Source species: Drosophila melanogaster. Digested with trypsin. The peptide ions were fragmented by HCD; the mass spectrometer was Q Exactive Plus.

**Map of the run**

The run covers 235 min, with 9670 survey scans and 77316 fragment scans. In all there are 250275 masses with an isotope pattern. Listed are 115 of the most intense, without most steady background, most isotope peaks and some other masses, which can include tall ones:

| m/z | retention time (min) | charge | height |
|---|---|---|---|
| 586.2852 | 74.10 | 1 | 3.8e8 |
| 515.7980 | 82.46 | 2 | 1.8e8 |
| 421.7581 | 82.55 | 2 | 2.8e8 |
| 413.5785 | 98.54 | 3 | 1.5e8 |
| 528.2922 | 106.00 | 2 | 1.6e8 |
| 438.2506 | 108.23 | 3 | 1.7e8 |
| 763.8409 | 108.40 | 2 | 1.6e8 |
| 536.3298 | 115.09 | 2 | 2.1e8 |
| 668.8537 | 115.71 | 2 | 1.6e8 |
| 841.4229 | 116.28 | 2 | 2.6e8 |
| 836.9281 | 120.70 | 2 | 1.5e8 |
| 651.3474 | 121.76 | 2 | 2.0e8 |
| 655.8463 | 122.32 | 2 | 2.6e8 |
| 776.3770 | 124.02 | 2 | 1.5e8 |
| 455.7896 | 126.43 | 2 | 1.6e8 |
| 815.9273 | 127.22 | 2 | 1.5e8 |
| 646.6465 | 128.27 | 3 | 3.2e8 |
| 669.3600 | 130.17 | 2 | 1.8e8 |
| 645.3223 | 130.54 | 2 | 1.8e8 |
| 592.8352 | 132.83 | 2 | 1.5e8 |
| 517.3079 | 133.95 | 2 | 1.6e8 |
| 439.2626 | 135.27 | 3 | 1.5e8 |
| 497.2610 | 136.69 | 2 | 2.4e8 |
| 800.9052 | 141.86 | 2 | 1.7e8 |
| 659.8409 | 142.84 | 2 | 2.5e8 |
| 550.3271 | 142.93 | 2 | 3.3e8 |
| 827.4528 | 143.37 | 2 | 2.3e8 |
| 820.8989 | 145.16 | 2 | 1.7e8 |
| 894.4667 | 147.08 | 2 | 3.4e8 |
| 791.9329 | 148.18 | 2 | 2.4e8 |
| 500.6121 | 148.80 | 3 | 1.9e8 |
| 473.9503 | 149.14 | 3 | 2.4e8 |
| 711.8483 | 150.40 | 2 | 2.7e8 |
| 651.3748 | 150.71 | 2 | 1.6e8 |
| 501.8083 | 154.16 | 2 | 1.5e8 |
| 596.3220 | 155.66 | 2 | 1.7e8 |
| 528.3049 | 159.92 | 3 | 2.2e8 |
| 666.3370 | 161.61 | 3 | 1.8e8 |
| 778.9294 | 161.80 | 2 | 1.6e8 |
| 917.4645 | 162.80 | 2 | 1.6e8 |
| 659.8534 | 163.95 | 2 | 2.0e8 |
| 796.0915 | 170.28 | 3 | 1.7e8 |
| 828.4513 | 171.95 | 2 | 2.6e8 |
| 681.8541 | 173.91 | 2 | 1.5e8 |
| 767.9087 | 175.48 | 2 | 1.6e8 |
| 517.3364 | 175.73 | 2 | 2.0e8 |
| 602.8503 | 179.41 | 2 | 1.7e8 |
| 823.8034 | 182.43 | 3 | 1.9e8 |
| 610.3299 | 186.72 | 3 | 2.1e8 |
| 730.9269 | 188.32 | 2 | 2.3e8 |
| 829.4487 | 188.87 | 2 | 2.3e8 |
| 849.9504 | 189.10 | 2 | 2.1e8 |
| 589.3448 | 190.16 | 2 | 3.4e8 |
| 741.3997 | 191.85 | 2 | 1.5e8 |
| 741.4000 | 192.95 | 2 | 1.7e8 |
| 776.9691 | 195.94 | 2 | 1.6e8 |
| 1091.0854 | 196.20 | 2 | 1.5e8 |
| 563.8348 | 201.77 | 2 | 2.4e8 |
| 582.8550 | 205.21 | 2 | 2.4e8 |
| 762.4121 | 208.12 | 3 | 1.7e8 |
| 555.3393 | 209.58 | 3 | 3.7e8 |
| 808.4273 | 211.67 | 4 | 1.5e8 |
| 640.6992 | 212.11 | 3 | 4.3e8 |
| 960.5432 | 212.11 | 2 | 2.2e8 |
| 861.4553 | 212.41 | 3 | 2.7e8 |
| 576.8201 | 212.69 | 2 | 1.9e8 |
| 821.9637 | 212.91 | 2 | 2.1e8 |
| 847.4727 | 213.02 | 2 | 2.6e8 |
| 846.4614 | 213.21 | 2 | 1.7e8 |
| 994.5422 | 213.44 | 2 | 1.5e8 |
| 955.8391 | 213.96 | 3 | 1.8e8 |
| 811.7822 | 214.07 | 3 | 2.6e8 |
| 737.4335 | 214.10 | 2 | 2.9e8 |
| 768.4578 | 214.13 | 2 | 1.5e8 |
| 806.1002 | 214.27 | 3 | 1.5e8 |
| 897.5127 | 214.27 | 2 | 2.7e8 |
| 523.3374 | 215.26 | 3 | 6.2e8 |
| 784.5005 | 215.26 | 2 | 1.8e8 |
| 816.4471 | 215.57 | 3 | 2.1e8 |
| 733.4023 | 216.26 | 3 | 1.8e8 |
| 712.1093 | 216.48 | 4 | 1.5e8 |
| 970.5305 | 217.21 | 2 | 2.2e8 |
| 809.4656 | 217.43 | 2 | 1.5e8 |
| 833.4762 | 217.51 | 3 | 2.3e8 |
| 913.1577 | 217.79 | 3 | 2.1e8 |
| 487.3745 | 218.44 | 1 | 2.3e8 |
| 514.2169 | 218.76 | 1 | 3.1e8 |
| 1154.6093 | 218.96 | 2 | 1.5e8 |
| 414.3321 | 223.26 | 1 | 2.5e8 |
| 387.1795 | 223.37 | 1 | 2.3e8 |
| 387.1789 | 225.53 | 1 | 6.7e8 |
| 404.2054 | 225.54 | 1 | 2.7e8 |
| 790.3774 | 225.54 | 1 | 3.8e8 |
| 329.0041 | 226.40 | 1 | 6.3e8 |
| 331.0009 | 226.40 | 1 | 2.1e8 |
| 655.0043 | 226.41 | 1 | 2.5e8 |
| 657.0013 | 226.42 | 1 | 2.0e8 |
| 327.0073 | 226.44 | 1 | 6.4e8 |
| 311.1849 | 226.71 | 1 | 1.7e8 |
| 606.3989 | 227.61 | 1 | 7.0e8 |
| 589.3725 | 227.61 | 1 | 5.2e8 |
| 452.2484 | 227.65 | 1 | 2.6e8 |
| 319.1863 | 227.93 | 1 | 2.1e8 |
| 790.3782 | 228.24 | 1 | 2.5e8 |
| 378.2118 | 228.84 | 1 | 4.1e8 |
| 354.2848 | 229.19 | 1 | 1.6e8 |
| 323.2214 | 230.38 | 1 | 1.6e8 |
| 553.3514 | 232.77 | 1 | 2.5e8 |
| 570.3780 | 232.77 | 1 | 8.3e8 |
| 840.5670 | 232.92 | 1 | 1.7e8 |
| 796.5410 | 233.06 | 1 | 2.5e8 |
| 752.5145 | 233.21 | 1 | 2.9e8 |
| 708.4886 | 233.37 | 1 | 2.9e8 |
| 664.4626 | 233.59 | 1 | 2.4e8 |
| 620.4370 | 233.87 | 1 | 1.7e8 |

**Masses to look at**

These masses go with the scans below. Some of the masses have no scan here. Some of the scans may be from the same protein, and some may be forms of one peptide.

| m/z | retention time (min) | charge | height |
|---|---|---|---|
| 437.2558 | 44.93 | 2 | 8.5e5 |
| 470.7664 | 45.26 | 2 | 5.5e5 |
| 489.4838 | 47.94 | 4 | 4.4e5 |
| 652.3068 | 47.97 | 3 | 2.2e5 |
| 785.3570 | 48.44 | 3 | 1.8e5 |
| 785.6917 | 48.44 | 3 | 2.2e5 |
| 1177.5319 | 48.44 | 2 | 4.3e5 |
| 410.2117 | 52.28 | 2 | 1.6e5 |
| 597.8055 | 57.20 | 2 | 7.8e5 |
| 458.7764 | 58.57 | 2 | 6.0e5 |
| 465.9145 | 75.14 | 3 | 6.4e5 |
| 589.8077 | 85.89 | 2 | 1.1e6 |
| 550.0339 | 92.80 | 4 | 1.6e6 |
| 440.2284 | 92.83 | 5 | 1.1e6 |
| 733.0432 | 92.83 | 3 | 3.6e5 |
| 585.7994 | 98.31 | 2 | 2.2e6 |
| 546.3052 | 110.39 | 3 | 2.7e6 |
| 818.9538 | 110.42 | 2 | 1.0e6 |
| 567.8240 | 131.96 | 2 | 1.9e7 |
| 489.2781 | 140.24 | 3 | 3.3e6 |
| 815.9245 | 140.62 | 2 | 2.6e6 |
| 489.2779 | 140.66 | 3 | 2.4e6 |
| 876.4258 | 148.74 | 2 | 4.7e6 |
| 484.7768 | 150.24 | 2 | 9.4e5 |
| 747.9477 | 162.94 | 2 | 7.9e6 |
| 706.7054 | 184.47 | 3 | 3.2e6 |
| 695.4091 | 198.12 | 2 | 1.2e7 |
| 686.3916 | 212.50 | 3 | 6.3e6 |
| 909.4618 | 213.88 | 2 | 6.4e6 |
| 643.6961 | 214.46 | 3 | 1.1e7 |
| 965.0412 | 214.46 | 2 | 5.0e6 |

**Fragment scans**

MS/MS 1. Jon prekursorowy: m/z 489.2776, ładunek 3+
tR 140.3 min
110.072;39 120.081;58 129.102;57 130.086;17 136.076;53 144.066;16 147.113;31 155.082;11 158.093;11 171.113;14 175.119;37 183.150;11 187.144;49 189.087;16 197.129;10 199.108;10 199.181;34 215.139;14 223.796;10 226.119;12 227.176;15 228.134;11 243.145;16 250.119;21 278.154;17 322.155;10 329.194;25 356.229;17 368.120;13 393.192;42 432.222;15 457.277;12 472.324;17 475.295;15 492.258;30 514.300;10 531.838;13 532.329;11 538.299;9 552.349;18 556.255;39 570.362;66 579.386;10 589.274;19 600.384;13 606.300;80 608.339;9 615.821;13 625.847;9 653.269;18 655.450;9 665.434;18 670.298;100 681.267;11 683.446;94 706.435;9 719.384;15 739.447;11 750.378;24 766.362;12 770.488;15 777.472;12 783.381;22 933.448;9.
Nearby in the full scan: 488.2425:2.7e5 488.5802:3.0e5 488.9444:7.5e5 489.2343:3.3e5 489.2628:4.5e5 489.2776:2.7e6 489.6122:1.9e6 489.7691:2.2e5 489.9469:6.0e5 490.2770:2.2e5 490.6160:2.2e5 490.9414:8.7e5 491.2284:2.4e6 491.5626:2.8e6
Top hit: NKLTLLINYAM[+15.9949]R - 98%
Interpreted peaks: y5 (670.30), b6 (683.45), y5-CH4SO (606.30), b5 (570.36), imm(Y) (136.08), int LT-CO (187.14), y3 (393.19), y4 (556.26), y1 (175.12), int LL-CO (199.18), y4-CH4SO (492.26), y3-CH4SO (329.19), y6 (783.38), b5-H2O (552.35), y5-NH3 (653.27), b6-H2O (665.43), b3 (356.23), b2 (243.15), int LL (227.18), y6-CH4SO (719.38), int LT (215.14), y6-NH3 (766.36), b2-NH3 (226.12), b4 (457.28), y1-NH3 (158.09), int IN (228.13), y2 (322.16), int LT-H2O (197.13), a6 (655.45)

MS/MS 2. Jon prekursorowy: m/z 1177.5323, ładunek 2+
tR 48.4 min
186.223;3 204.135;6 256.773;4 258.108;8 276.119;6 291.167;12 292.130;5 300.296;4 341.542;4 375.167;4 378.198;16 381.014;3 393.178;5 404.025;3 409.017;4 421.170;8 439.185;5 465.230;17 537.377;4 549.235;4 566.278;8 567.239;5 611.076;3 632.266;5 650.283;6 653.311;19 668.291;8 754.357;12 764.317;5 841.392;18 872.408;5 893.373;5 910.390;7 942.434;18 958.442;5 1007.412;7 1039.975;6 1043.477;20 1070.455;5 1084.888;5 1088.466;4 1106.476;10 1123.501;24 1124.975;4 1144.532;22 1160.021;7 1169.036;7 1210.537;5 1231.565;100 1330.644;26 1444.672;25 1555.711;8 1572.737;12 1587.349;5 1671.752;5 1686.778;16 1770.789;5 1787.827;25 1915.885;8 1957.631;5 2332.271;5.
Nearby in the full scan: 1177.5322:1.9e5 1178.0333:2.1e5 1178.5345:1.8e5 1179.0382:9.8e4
Top hit: SSTYQTNQNVSTTTSTSTSSSGK - 99%
Interpreted peaks: y13 (1231.57), y14 (1330.64), y15 (1444.67), y18 (1787.83), b10 (1123.50), y12 (1144.53), y11 (1043.48), y7 (653.31), y10 (942.43), y9 (841.39), y5 (465.23), y17 (1686.78), y4 (378.20), y3 (291.17), y8 (754.36), y16 (1572.74), b10-NH3 (1106.48), b4-H2O (421.17), y6 (566.28), y19 (1915.89), b6 (668.29), b3-H2O (258.11), y16-NH3 (1555.71), b9-NH3 (1007.41), b8 (910.39), b3 (276.12), y2 (204.14), b6-H2O (650.28), y20²⁺ (1039.98), b17-H2O (1770.79), b4 (439.19), y19²⁺ (958.44), b7-H2O (764.32), int YQ (292.13), int TYQ (393.18), b5 (567.24), b11 (1210.54), int TYQ-H2O (375.17), b5-H2O (549.24)

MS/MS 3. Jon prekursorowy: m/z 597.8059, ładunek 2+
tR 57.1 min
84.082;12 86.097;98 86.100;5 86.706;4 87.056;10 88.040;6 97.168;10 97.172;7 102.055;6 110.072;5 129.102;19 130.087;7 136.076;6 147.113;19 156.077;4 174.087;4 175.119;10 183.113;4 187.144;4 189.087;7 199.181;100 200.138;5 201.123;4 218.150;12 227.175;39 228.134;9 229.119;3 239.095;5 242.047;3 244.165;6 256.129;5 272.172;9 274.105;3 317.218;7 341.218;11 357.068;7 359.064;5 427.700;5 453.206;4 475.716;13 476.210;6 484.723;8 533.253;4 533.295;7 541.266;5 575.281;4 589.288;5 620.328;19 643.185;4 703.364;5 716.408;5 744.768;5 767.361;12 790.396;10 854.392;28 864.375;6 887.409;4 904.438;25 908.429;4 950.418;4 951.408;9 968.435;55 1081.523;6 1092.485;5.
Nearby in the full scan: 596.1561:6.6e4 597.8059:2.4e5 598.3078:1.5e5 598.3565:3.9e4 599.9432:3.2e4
Top hit: LLNSM[+15.9949]STDVAK - 99%
Interpreted peaks: a2 (199.18), imm(L/I) (86.10), y9 (968.44), b2 (227.18), y8 (854.39), y9-CH4SO (904.44), y6 (620.33), y1-H2O (129.10), y1 (147.11), y9-H2O²⁺ (475.72), imm(K-NH3) (84.08), y2 (218.15), y7 (767.36), b3 (341.22), y8-CH4SO (790.40), imm(N) (87.06), y9-NH3 (951.41), int LN (228.13), y9²⁺ (484.72), y5 (533.30), y1-NH3 (130.09), int ST (189.09), y3 (317.22), imm(D) (88.04), y10 (1081.52), y9-NH3²⁺ (476.21), y7-CH4SO (703.36), y8²⁺ (427.70), y2-H2O (200.14), y10²⁺ (541.27), precursor-NH3²⁺ (589.29), y9-H2O (950.42), b5 (575.28), y2-NH3 (201.12)

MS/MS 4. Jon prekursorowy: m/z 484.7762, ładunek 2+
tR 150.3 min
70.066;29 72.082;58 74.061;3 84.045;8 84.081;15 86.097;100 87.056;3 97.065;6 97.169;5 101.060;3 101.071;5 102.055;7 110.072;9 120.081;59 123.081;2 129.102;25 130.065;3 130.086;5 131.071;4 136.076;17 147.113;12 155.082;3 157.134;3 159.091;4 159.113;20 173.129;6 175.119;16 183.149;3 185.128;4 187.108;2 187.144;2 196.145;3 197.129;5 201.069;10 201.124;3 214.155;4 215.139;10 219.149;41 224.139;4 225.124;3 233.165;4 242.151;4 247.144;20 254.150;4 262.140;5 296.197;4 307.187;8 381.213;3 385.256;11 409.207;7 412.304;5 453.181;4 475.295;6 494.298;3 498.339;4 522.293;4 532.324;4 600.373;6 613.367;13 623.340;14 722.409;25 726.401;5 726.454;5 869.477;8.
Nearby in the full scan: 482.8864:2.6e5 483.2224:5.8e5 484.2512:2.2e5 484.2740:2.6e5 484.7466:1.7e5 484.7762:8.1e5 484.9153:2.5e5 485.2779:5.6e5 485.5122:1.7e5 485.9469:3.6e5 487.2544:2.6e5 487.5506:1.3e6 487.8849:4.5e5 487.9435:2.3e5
Top hit: VFVTLFDK - 99%
Interpreted peaks: imm(L/I) (86.10), imm(F) (120.08), imm(V) (72.08), a2 (219.15), y6 (722.41), y1-H2O (129.10), b2 (247.14), imm(K-NH3) (84.08), y5 (623.34), y1 (147.11), int TL (215.14), y7 (869.48), y3 (409.21), int VT-CO (173.13), y2 (262.14), int TL-H2O (197.13), y1-NH3 (130.09), y4 (522.29), int VT (201.12), imm(T) (74.06), int TL-CO (187.14)

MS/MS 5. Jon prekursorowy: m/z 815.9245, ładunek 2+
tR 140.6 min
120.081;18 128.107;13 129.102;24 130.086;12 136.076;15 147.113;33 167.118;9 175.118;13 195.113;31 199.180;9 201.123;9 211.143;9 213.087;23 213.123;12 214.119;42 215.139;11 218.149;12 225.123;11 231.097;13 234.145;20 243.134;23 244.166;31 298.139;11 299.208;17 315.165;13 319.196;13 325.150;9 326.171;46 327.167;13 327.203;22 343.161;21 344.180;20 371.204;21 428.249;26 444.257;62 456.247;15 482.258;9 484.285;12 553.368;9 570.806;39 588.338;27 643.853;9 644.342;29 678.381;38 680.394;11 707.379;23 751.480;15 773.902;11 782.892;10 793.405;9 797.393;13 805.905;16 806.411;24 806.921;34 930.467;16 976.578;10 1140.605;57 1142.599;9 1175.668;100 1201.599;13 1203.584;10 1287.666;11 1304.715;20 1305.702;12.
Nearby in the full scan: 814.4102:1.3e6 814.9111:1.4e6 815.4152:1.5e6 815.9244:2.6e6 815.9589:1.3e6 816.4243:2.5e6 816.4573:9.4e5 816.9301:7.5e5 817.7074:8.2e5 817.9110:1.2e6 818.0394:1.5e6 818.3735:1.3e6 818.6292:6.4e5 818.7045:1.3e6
Top hit: ETIFPLHDPVYTAK - 99%
Interpreted peaks: y10 (1140.61), b3-H2O (326.17), y10²⁺ (570.81), y6 (678.38), precursor-H2O²⁺ (806.92), y1 (147.11), y11²⁺ (644.34), y1-H2O (129.10), b2-H2O (213.09), b3 (344.18), imm(F) (120.08), y8 (930.47), imm(Y) (136.08), y3 (319.20), b2 (231.10), y1-NH3 (130.09), y2 (218.15), y11 (1287.67), y7 (793.41), y2-NH3 (201.12), y4 (482.26)

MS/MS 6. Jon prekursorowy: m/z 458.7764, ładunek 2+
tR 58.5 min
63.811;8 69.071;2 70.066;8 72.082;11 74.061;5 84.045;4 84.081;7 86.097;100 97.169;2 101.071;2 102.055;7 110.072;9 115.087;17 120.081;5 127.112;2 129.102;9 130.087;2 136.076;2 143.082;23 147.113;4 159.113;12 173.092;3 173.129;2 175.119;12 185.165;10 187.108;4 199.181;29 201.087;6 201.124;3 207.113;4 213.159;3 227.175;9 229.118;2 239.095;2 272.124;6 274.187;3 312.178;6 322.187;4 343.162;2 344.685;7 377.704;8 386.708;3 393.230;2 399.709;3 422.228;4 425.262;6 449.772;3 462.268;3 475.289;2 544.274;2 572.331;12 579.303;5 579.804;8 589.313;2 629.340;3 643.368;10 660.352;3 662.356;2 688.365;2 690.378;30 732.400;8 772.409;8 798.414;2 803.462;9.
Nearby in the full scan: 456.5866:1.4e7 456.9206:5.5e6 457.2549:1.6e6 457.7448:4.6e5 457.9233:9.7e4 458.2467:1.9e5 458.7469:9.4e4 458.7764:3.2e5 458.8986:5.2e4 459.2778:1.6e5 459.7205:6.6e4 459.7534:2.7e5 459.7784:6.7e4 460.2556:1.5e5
Top hit: ILSQNTLK - 95%
Interpreted peaks: imm(L/I) (86.10), y6 (690.38), a2 (199.18), y7 (803.46), b2 (227.18), y1-H2O (129.10), imm(K-NH3) (84.08), imm(T) (74.06), y1 (147.11), imm(Q-NH3) (84.05), precursor-H2O²⁺ (449.77), y1-NH3 (130.09), y7-H2O²⁺ (393.23), y4 (475.29), imm(Q) (101.07)

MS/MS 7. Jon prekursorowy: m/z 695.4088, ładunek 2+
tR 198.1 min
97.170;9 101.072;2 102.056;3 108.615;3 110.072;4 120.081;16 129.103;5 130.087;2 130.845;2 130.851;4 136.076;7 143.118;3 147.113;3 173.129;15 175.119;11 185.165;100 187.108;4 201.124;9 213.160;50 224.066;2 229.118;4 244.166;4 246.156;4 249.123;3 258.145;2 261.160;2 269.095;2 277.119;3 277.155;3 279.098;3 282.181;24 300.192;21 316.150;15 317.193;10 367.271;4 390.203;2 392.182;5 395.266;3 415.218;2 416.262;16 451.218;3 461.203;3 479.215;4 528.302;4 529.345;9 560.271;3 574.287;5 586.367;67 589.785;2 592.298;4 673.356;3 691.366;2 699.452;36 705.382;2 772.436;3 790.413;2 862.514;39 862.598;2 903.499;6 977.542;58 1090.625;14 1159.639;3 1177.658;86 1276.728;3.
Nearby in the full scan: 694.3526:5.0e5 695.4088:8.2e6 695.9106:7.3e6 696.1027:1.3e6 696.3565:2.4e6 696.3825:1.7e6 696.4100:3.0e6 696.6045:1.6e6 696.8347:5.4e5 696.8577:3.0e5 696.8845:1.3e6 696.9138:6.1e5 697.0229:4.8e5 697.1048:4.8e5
Top hit: LVSLDYLGIVAAR - 99%
Interpreted peaks: a2 (185.17), y11 (1177.66), y6 (586.37), y9 (977.54), b2 (213.16), y8 (862.51), y7 (699.45), b3-H2O (282.18), b3 (300.19), y4 (416.26), int SL-CO (173.13), int SLD (316.15), y10 (1090.63), y1 (175.12), y3 (317.19), int SL (201.12), y5 (529.35), imm(Y) (136.08), int LDY (392.18), b5 (528.30), y2 (246.16), int LD (229.12), int SLDY (479.22), int VS (187.11), int YL (277.16), y11-H2O (1159.64), b4-H2O (395.27), int DY (279.10), y12 (1276.73), b6-H2O (673.36), int VSLD (415.22), b6 (691.37)

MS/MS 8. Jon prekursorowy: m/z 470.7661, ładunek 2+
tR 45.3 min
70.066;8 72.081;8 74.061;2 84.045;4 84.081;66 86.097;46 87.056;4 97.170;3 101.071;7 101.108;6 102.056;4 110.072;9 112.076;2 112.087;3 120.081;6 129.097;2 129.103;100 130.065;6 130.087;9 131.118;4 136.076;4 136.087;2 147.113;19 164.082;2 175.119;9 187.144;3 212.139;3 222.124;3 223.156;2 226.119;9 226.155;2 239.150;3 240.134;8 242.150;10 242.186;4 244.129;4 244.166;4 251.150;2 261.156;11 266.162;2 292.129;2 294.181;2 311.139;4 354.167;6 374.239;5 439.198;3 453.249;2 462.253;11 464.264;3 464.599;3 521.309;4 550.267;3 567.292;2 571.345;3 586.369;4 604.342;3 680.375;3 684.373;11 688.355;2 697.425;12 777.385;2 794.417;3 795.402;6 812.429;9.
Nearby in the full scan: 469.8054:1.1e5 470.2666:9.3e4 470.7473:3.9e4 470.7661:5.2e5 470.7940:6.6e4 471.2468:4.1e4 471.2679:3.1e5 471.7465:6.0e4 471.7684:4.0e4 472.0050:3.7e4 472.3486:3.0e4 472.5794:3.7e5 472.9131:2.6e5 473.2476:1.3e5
Top hit: KQYFINK - 99%
Interpreted peaks: y1-H2O (129.10), imm(K-NH3) (84.08), imm(L/I) (86.10), y1 (147.11), precursor-NH3²⁺ (462.25), y2 (261.16), y5 (684.37), y1-NH3 (130.09), y6 (812.43), b2-NH3 (240.13), imm(Q) (101.07), y6-NH3 (795.40), imm(F) (120.08), a1 (101.11), y3 (374.24), imm(N) (87.06), imm(Q-NH3) (84.05), imm(Y) (136.08), y4 (521.31), y2-NH3 (244.13), b2-H2O (239.15), b5 (680.38), int QYF (439.20), b6 (794.42), b4-NH3 (550.27), b4 (567.29), b6-NH3 (777.39)

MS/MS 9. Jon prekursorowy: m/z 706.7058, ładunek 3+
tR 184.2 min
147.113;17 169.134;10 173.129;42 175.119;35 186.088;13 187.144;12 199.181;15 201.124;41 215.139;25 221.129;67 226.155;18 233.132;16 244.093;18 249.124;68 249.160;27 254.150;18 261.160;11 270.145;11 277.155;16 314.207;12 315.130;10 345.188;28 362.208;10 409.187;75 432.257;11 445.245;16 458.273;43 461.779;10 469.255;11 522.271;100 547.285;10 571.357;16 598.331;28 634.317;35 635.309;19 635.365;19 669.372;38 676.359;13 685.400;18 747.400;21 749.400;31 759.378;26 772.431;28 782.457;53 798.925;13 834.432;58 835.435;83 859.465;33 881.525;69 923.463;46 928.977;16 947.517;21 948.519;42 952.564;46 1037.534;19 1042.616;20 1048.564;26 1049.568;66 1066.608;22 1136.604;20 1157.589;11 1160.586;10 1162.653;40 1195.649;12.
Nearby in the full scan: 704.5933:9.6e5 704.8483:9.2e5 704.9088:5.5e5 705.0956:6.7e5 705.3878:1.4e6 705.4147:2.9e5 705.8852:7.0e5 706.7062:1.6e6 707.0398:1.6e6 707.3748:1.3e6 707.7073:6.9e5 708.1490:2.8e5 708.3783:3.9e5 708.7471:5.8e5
Top hit: SLLFHALVANESSNLLSM[+15.9949]R - 99%
Interpreted peaks: y4 (522.27), y3 (409.19), b8 (881.53), b7 (782.46), y8 (923.46), b9 (952.56), y4-CH4SO (458.27), a2 (173.13), b2 (201.12), b6 (669.37), y1 (175.12), y8-CH4SO (859.47), y6 (749.40), y7-CH4SO (772.43), b5 (598.33), y3-CH4SO (345.19), b10 (1066.61), y6-CH4SO (685.40), int NE (244.09), y5-CH4SO (571.36), int AN (186.09), b13-H2O²⁺ (676.36), b15²⁺ (798.93), b3 (314.21), b11 (1195.65), b8-H2O²⁺ (432.26), int LF (261.16), int LFHA (469.26), int ANE (315.13)

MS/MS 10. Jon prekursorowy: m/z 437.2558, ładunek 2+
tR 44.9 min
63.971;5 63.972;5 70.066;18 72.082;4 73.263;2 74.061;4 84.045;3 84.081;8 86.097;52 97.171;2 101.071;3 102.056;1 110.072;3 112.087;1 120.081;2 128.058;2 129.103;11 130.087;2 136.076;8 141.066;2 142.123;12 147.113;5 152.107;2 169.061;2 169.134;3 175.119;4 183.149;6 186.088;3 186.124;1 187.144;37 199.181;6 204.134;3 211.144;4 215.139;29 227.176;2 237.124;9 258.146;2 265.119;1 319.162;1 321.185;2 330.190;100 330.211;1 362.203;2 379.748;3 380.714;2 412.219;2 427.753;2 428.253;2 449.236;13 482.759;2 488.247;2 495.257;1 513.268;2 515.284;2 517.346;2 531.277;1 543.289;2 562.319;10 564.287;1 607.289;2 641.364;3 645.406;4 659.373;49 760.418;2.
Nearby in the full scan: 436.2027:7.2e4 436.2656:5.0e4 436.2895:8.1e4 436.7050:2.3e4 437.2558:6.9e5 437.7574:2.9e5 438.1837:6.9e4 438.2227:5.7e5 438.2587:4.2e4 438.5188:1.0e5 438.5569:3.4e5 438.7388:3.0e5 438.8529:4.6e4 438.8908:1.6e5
Top hit: ITPLSNTK - 95%
Interpreted peaks: y6²⁺ (330.19), imm(L/I) (86.10), y6 (659.37), a2 (187.14), b2 (215.14), imm(P) (70.07), y4 (449.24), y1-H2O (129.10), y5 (562.32), imm(K-NH3) (84.08), int PL-CO (183.15), y1 (147.11), imm(T) (74.06), int PL (211.14), y6-H2O (641.36), precursor-H2O²⁺ (428.25), y6-H2O²⁺ (321.19), y7²⁺ (380.71), y1-NH3 (130.09), y3 (362.20), int PLSNT (513.27), int PLSN (412.22), y7 (760.42)

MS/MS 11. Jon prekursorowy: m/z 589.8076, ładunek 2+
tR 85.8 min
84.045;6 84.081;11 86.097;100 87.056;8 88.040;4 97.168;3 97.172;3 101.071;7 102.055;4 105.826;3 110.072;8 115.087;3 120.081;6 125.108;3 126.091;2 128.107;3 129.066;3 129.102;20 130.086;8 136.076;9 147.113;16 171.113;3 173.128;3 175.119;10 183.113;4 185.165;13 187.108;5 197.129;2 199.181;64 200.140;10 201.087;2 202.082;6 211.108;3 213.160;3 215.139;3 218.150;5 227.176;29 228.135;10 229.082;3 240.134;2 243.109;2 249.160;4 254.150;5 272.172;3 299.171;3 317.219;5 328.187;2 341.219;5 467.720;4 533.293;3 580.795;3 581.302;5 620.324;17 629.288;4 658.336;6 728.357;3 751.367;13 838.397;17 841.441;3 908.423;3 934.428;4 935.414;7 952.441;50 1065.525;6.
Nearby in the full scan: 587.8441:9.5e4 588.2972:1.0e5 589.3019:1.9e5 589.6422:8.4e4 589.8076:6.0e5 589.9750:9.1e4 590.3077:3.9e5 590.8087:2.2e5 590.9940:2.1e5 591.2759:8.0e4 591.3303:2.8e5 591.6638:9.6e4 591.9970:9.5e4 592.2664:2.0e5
Relative to scan 3, this peptide measures about 16.00 Da lighter. The peaks in common include scan 3's b2, b3, y1, y2, y3, y5 and y6. Moved by the same mass: that scan's y7 to 751.37, y8 to 838.40, y9 to 952.44, y10 to 1065.53.
Top hit: LLNSMSTDVAK - 99%
Interpreted peaks: imm(L/I) (86.10), a2 (199.18), y9 (952.44), b2 (227.18), y1-H2O (129.10), y8 (838.40), y6 (620.32), y1 (147.11), y7 (751.37), imm(K-NH3) (84.08), y2-H2O (200.14), int LN (228.14), y1-NH3 (130.09), imm(N) (87.06), y9-NH3 (935.41), y10 (1065.53), int NS (202.08), y2 (218.15), b3 (341.22), y3 (317.22), y9-H2O (934.43), imm(D) (88.04), y9-H2O²⁺ (467.72), int VA (171.11), y5 (533.29)

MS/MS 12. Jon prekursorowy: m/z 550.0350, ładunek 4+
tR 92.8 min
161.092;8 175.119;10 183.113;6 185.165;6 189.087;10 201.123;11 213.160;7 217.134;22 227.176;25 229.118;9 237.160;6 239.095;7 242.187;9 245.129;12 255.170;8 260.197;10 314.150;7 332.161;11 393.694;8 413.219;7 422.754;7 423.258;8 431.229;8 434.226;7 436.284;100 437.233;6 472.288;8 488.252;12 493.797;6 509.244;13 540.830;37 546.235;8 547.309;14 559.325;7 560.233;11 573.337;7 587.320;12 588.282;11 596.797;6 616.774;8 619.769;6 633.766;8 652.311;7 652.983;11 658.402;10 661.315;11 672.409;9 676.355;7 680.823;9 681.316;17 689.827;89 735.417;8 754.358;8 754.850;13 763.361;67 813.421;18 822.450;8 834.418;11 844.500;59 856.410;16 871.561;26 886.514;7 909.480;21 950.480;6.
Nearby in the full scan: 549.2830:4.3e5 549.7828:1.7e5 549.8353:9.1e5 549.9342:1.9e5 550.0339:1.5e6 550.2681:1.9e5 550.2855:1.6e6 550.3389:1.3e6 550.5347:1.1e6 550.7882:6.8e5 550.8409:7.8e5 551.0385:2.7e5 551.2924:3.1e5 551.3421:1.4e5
Top hit: IKPFSVFGEQNHSSNQHIK - 99%
Interpreted peaks: y12²⁺ (689.83), y13²⁺ (763.36), y7 (813.42), y12-NH3²⁺ (681.32), y15²⁺ (856.41), y13-NH3²⁺ (754.85), y13³⁺ (509.24), y11²⁺ (661.32), y10-NH3²⁺ (588.28), int PFS (332.16), y2 (260.20), y12-H2O²⁺ (680.82), b6 (672.41), b2 (242.19), int PFSV (431.23), y13-H2O²⁺ (754.36), int PFS-H2O (314.15), y11-H2O²⁺ (652.31), b5 (573.34), y10²⁺ (596.80), y8 (950.48)

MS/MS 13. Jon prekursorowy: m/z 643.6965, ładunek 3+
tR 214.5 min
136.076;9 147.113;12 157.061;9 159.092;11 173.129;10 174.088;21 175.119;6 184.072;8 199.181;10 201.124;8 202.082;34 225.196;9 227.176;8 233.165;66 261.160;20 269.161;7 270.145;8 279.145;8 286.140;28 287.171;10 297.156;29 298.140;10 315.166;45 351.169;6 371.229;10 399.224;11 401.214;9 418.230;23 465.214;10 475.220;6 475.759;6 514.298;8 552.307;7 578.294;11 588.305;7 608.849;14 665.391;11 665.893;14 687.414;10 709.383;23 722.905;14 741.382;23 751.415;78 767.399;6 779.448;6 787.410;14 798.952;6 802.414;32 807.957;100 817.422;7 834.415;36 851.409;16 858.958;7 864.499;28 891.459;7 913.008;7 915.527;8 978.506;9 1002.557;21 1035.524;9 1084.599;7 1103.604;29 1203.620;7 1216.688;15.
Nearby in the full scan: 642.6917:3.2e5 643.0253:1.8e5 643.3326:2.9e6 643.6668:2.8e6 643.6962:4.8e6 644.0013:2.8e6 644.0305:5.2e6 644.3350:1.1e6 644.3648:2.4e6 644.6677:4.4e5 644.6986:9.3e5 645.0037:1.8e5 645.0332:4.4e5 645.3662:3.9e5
Top hit: NSILGDILTSIDRLPSSK - 90%
Interpreted peaks: y15²⁺ (807.96), y14²⁺ (751.42), b3 (315.17), b2 (202.08), y10 (1103.60), b3-H2O (297.16), int LGD (286.14), y16²⁺ (864.50), y4 (418.23), y9 (1002.56), a2 (174.09), y11 (1216.69), y11²⁺ (608.85), y13²⁺ (722.91), y12²⁺ isotope (665.89), y1 (147.11), int ILGD (399.22), y12²⁺ (665.39), y6 (687.41), int SI-CO (173.13), int IL-CO (199.18), b3-NH3 (298.14), int SILG (371.23), a3 (287.17), int IL (227.18), b2-H2O (184.07), y8 (915.53), int SI (201.12), y10²⁺ (552.31), y15-H2O²⁺ (798.95)
Probable second peptide in the scan: FLADFRDLVSWINGM[+15.9949]K (3+), giving b2 (261.16), y3 (351.17), y4 (465.21), y5 (578.29), y7 (851.41), b8 (978.51)

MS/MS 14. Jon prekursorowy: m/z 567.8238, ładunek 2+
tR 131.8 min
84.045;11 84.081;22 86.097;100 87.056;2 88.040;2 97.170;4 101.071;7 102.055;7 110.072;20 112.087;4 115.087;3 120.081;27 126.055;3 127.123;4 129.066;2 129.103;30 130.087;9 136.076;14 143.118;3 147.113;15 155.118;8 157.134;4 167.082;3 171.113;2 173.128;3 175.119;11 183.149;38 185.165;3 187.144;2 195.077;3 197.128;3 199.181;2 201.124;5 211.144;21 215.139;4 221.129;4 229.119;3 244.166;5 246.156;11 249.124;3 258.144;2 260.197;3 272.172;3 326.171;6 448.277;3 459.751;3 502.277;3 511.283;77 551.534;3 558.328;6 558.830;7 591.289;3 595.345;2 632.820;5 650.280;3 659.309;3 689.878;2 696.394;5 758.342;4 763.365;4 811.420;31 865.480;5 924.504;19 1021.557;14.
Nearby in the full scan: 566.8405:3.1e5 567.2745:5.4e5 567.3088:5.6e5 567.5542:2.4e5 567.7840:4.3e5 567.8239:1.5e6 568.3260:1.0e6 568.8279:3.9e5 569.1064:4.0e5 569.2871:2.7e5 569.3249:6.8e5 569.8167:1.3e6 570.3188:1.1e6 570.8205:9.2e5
Top hit: IPIDTFSTIK - 99%
Interpreted peaks: imm(L/I) (86.10), y9²⁺ (511.28), a2 (183.15), y7 (811.42), y1-H2O (129.10), imm(F) (120.08), imm(K-NH3) (84.08), b2 (211.14), y8 (924.50), y1 (147.11), y9 (1021.56), y1-NH3 (130.09), int PID (326.17), y6 (696.39), int ID-CO (201.12), int TI (215.14), int TF-CO (221.13), y2 (260.20), y9-H2O²⁺ (502.28), int ID (229.12), y4 (448.28), int TI-H2O (197.13), int TF (249.12), int TI-CO (187.14), y5 (595.35), imm(D) (88.04)

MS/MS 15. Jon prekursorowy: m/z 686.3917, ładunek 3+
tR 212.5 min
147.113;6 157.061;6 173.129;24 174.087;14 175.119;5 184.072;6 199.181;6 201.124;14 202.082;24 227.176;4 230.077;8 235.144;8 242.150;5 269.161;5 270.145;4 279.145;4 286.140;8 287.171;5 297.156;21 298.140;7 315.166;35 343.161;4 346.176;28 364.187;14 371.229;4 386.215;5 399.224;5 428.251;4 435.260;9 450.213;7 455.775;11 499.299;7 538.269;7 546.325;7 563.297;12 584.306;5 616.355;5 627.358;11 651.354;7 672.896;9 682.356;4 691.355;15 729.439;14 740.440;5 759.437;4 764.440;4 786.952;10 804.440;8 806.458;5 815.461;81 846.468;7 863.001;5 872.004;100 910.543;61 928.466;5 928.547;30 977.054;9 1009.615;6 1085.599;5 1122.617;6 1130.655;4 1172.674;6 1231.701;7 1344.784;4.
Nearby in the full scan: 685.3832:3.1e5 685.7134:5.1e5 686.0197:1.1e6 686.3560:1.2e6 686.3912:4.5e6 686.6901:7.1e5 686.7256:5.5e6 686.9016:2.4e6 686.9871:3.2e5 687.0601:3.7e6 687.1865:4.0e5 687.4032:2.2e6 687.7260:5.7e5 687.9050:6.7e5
Compared with scan 13, this peptide measures about 128.09 Da heavier. Recurring here: scan 13's b2, b3 and y1. Shifted by that mass, divided by the ion's charge: that scan's y4 to 546.33 (y5 here), y9 to 1130.66 (y10 here), y10 to 1231.70 (y11 here), y10²⁺ to 616.36 (y11²⁺ here), y11 to 1344.78 (y12 here).
Top hit: NSILGDILTSIDRLPSSKK - 99%
Interpreted peaks: y16²⁺ (872.00), y15²⁺ (815.46), b3 (315.17), y17²⁺ (928.55), int SI-CO (173.13), b2 (202.08), b3-H2O (297.16), y13²⁺ (729.44), a2 (174.09), int SI (201.12), y14²⁺ (786.95), y12²⁺ (672.90), int LGD (286.14), y11 (1231.70), b3-NH3 (298.14), y5 (546.33), b2-H2O (184.07), int IL-CO (199.18), y1 (147.11), y11²⁺ (616.36), y15-H2O²⁺ (806.46), y16-H2O²⁺ (863.00), int ILGD (399.22), a3 (287.17), y10 (1130.66), int IL (227.18), b4 (428.25), y12 (1344.78), int SILG (371.23)

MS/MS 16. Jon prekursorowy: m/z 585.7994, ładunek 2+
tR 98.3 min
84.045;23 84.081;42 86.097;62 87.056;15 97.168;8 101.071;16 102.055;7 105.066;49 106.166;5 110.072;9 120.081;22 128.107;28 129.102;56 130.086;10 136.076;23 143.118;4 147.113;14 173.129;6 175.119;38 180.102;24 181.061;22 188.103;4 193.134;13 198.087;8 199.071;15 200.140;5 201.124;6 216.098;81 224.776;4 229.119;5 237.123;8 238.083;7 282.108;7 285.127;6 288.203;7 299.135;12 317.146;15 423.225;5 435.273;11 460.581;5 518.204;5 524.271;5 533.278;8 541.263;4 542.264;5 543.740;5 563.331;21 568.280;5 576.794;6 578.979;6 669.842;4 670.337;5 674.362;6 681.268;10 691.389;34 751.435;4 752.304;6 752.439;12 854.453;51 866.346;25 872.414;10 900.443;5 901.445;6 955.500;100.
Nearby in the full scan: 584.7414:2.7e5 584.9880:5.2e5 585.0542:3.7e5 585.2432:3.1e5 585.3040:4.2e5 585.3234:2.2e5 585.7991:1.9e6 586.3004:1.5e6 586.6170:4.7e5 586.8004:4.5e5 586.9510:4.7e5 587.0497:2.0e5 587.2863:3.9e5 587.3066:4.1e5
Top hit: SQTYQQFIR - 99%
Interpreted peaks: y7 (955.50), b2 (216.10), imm(L/I) (86.10), y6 (854.45), y1 (175.12), y5 (691.39), imm(Q-NH3) (84.05), imm(Y) (136.08), imm(F) (120.08), y4 (563.33), imm(Q) (101.07), b2-NH3 (199.07), b3 (317.15), b3-H2O (299.14), y3 (435.27), y8-H2O²⁺ (533.28), b2-H2O (198.09), y2 (288.20), precursor-H2O²⁺ (576.79), y5-NH3 (674.36), a2 (188.10)

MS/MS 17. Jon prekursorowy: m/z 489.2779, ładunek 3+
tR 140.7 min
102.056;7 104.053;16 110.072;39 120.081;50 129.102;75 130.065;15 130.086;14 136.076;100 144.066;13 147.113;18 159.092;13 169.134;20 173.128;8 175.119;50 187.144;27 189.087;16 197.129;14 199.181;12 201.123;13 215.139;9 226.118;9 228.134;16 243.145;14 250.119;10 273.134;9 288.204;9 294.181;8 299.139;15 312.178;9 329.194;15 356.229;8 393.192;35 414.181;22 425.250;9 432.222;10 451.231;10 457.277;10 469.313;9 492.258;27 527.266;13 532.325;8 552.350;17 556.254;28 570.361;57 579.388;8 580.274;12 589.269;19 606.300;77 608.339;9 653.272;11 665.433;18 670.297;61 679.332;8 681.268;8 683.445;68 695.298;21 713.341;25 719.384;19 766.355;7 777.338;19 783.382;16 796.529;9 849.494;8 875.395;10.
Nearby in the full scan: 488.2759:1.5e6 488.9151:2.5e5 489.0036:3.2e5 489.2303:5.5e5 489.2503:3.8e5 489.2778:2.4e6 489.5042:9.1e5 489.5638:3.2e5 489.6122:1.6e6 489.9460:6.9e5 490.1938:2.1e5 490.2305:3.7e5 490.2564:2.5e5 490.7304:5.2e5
The same precursor as scan 1 and at about the same time. Shared peaks include scan 1's b4, b5, b6, y1, y3, y4, y5 and y6.
Top hit: NKLTLLINYAM[+15.9949]R - 99%
Interpreted peaks: imm(Y) (136.08), y5-CH4SO (606.30), b6 (683.45), y5 (670.30), b5 (570.36), y1 (175.12), y3 (393.19), y4 (556.25), y4-CH4SO (492.26), y6-CH4SO (719.38), b6-H2O (665.43), b5-H2O (552.35), imm(M) (104.05), y6 (783.38), y3-CH4SO (329.19), b2 (243.15), y5-NH3 (653.27), b4 (457.28), b2-NH3 (226.12), b7 (796.53), b3 (356.23), y6-NH3 (766.36)

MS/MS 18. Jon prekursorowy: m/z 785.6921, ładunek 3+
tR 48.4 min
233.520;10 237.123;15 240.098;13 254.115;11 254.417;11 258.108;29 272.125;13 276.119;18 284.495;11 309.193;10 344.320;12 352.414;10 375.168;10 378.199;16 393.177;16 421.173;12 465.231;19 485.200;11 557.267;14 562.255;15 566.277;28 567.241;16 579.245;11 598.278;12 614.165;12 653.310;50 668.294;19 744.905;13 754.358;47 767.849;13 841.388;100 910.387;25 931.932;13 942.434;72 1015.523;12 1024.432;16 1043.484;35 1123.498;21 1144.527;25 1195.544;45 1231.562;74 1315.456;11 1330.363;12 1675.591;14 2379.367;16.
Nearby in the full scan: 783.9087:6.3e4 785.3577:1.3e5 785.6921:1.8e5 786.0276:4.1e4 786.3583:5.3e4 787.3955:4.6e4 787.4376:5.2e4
Top hit: SSTYQTNQNVSTTTSTSTSSSGK isolated at M+1 - 99%
Interpreted peaks: y9 (841.39), y13 (1231.56), y10 (942.43), y7 (653.31), y8 (754.36), y11 (1043.48), b3-H2O (258.11), y6 (566.28), y12 (1144.53), b8 (910.39), b10 (1123.50), b6 (668.29), y5 (465.23), b3 (276.12), y4 (378.20), int TYQ (393.18), b9 (1024.43), b5 (567.24), b4-H2O (421.17), int TYQ-H2O (375.17)

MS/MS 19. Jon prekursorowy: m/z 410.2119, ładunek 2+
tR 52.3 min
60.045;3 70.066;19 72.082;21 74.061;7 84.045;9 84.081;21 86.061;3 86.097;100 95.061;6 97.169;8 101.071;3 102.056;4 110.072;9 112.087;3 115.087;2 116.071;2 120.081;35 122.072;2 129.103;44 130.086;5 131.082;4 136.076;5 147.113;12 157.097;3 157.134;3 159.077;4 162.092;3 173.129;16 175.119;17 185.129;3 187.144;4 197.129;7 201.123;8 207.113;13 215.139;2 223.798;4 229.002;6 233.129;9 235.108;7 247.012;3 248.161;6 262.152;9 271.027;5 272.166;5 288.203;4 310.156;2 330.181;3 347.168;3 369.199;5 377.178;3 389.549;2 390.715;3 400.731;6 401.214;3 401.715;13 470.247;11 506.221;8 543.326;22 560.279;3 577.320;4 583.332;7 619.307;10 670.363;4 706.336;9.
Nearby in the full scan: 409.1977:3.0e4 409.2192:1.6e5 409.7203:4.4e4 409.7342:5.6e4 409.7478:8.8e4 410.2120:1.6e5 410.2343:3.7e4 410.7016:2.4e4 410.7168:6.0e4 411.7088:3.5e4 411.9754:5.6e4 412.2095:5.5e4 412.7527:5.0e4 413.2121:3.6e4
Top hit: LSIEDSR - 90%
Interpreted peaks: imm(L/I) (86.10), y1 (175.12), a2 (173.13), y5 (619.31), imm(E-H2O) (84.05), y6 (706.34), y2 (262.15), y4 (506.22), b2 (201.12), imm(E) (102.06), imm(R-NH3) (112.09), imm(S) (60.05), y3 (377.18), y5²⁺ (310.16)

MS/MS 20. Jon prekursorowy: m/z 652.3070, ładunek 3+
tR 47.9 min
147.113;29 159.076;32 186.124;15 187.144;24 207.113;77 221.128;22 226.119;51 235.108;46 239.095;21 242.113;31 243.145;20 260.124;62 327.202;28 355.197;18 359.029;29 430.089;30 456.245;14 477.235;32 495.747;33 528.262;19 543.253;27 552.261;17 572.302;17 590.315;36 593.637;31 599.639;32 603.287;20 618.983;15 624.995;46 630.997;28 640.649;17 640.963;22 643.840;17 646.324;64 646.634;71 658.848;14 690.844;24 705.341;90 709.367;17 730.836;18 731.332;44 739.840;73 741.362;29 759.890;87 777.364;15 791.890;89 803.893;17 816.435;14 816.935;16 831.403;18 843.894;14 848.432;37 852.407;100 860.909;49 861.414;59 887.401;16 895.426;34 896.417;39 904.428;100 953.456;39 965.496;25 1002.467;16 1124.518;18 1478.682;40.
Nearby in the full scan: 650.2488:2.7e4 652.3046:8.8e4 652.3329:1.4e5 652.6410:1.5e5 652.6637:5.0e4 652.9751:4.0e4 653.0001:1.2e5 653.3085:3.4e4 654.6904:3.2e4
Top hit: FSNKPQEGNTFDEEGKK - 99%
Interpreted peaks: y7 (852.41), y16²⁺ (904.43), y6 (705.34), a2 (207.11), y13²⁺ (739.84), precursor-NH3³⁺ (646.63), y15²⁺ isotope (861.41), int PQ (226.12), y15²⁺ (860.91), b2 (235.11), y13-NH3²⁺ (731.33), y13 (1478.68), y8 (953.46), y5 (590.32), y16-H2O²⁺ (895.43), y8²⁺ (477.24), y1 (147.11), b10-H2O²⁺ (543.25), int NK (243.15), y16³⁺ (603.29), y10 (1124.52), b7 (831.40), y13-H2O²⁺ (730.84), y14²⁺ (803.89), b10²⁺ (552.26), y5-H2O (572.30), b9 (1002.47), int GK (186.12)

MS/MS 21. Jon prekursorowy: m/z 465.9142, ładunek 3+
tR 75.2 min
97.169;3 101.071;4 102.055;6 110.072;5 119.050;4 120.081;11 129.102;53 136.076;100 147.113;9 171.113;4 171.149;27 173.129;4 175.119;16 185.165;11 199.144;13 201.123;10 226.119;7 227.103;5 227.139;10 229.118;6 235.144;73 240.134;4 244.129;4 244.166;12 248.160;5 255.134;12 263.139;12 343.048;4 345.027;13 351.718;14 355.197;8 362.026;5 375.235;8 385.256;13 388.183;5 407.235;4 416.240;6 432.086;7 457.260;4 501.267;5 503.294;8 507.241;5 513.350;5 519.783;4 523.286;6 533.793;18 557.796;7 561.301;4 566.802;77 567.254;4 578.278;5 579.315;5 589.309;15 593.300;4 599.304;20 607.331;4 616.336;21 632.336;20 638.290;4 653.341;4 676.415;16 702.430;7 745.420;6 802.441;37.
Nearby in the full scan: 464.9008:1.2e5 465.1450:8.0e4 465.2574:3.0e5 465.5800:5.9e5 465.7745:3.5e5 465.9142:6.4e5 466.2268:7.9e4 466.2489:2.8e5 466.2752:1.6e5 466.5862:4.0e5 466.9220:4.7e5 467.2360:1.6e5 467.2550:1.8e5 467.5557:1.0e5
Top hit: YVSDKGIEQSIR isolated at M+1 - 99%
Interpreted peaks: imm(Y) (136.08), y10²⁺ (566.80), a2 (235.14), y7 (802.44), y11²⁺ (616.34), y5 (632.34), y1 (175.12), b2 (263.14), int SI (201.12), y4 (503.29), y3 (375.24), y10-H2O²⁺ (557.80), y9²⁺ (523.29), imm(E) (102.06), y6 (745.42), int SDKG (388.18), int SI-CO (173.13), y8-NH3²⁺ (457.26), y11-H2O²⁺ (607.33), int DK (244.13), imm(Q) (101.07), int GI (171.11)

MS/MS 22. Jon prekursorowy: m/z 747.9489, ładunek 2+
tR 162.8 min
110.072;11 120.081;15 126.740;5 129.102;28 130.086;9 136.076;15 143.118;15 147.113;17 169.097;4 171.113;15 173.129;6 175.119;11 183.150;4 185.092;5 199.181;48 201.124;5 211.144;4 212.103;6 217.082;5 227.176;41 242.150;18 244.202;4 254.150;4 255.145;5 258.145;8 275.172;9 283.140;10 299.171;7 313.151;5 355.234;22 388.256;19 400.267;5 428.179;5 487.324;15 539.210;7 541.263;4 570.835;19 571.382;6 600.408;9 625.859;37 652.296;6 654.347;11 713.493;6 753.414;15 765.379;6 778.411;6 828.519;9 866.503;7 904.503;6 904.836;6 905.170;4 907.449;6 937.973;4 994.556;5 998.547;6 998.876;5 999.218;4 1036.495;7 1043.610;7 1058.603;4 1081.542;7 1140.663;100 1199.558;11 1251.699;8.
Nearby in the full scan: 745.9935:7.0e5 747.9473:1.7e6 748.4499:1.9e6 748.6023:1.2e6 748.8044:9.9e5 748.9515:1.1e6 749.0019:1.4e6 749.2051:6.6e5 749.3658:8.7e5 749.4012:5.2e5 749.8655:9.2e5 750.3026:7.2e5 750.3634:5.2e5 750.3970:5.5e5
Top hit: LLQPSQDLLVLQK - 99%
Interpreted peaks: y10 (1140.66), a2 (199.18), b2 (227.18), y11-H2O²⁺ (625.86), y1-H2O (129.10), b3 (355.23), y10²⁺ (570.84), y3 (388.26), int LQ (242.15), y1 (147.11), y4 (487.32), int PSQDLL (654.35), y1-NH3 (130.09), y5 (600.41), y2 (275.17), y7 (828.52), y11-NH3 (1251.70), y2-NH3 (258.15), y9 (1043.61), y6 (713.49), b7-NH3 (765.38), int PSQD (428.18), int PS (185.09), int QPS (313.15), int PSQDL (541.26)

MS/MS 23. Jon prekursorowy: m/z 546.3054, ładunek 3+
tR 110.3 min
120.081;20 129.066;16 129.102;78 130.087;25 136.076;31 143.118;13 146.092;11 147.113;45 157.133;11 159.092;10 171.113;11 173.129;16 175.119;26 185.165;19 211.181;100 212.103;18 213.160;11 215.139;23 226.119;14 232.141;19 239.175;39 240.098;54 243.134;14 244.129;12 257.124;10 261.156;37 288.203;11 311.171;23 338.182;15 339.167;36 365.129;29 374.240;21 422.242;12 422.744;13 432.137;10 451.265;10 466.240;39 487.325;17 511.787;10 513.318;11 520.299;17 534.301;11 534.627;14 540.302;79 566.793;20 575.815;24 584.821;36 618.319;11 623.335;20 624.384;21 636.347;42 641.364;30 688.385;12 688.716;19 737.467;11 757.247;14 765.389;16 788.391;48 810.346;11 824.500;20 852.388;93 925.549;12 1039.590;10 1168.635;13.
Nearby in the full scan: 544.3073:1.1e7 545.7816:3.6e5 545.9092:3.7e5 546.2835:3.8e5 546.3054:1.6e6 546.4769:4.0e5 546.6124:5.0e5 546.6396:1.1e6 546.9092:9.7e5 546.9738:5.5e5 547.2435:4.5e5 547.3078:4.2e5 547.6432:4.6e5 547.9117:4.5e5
Top hit: QQVLENTSLHIINK - 99%
Interpreted peaks: precursor-H2O³⁺ (540.30), y1-H2O (129.10), b2-NH3 (240.10), y1 (147.11), y2 (261.16), b3-NH3 (339.17), y10²⁺ (584.82), y11²⁺ (641.36), y1-NH3 (130.09), y10-H2O²⁺ (575.82), y3 (374.24), y5 (624.38), y7 (824.50), b10-H2O²⁺ (566.79), b11-H2O²⁺ (623.34), y4 (487.33), y9²⁺ (520.30), b3-H2O (338.18), y10 (1168.64), y2-NH3 (244.13), y8 (925.55), y6 (737.47), b2 (257.12), y9-NH3²⁺ (511.79), b4-H2O (451.27), y9 (1039.59)
Probable second peptide in the scan: M[+15.9949]HM[+15.9949]PC[+125.0477]LEGIYQR (3+), giving y1 (175.12), b3 (432.14), y3 (466.24), y5 (636.35), b5 (757.25), y6 (765.39)

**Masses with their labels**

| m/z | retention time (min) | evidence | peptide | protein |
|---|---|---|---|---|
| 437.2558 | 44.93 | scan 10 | ITPLSNTK | Nipped-B |
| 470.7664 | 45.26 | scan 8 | KQYFINK | Nipped-B |
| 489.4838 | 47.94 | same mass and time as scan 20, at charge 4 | FSNKPQEGNTFDEEGKK | Nipped-B |
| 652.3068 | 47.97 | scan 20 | FSNKPQEGNTFDEEGKK | Nipped-B |
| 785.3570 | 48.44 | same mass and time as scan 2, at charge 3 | SSTYQTNQNVSTTTSTSTSSSGK | Nipped-B |
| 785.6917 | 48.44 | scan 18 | SSTYQTNQNVSTTTSTSTSSSGK isolated at M+1 | Nipped-B |
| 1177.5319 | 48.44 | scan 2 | SSTYQTNQNVSTTTSTSTSSSGK | Nipped-B |
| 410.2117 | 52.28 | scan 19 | LSIEDSR | Nipped-B |
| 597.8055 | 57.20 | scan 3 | LLNSM[+15.9949]STDVAK | Nipped-B |
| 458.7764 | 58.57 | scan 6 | ILSQNTLK | Nipped-B |
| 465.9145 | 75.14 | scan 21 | YVSDKGIEQSIR isolated at M+1 | Nipped-B |
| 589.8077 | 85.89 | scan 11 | LLNSMSTDVAK | Nipped-B |
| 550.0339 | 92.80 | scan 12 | IKPFSVFGEQNHSSNQHIK | Nipped-B |
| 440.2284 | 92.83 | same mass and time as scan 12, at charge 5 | IKPFSVFGEQNHSSNQHIK | Nipped-B |
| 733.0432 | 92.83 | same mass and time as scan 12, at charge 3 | IKPFSVFGEQNHSSNQHIK | Nipped-B |
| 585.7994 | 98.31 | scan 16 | SQTYQQFIR | Nipped-B |
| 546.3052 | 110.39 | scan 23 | QQVLENTSLHIINK | Nipped-B |
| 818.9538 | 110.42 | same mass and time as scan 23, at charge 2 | QQVLENTSLHIINK | Nipped-B |
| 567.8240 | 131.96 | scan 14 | IPIDTFSTIK | Nipped-B |
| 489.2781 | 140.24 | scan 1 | NKLTLLINYAM[+15.9949]R | Nipped-B |
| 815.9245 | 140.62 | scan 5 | ETIFPLHDPVYTAK | Nipped-B |
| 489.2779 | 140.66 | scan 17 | NKLTLLINYAM[+15.9949]R | Nipped-B |
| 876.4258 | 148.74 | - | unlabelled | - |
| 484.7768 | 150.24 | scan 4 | VFVTLFDK | Nipped-B |
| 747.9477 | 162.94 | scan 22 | LLQPSQDLLVLQK | Nipped-B |
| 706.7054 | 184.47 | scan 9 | SLLFHALVANESSNLLSM[+15.9949]R | Nipped-B |
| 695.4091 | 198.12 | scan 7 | LVSLDYLGIVAAR | Nipped-B |
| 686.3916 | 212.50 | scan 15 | NSILGDILTSIDRLPSSKK | Nipped-B |
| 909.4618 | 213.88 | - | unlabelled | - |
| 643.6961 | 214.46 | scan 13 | NSILGDILTSIDRLPSSK | Nipped-B |
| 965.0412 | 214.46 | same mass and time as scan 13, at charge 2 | NSILGDILTSIDRLPSSK | Nipped-B |

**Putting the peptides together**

- Scans 1, 2, 3, 4, 5, 6, 7, 8, 9, 10, 11, 12, 13, 14, 15, 16, 17, 18, 19, 20, 21, 22 and 23: 20 peptides of Nipped-B protein (Nipped-B, Q7PLI2). These scans cover residues 42-60, 210-217, 324-360, 370-376, 435-444, 479-486, 495-503, 536-546, 559-570, 638-651, 685-692, 741-759, 800-829, 894-918 and 1077-1102 of its 2077 residues.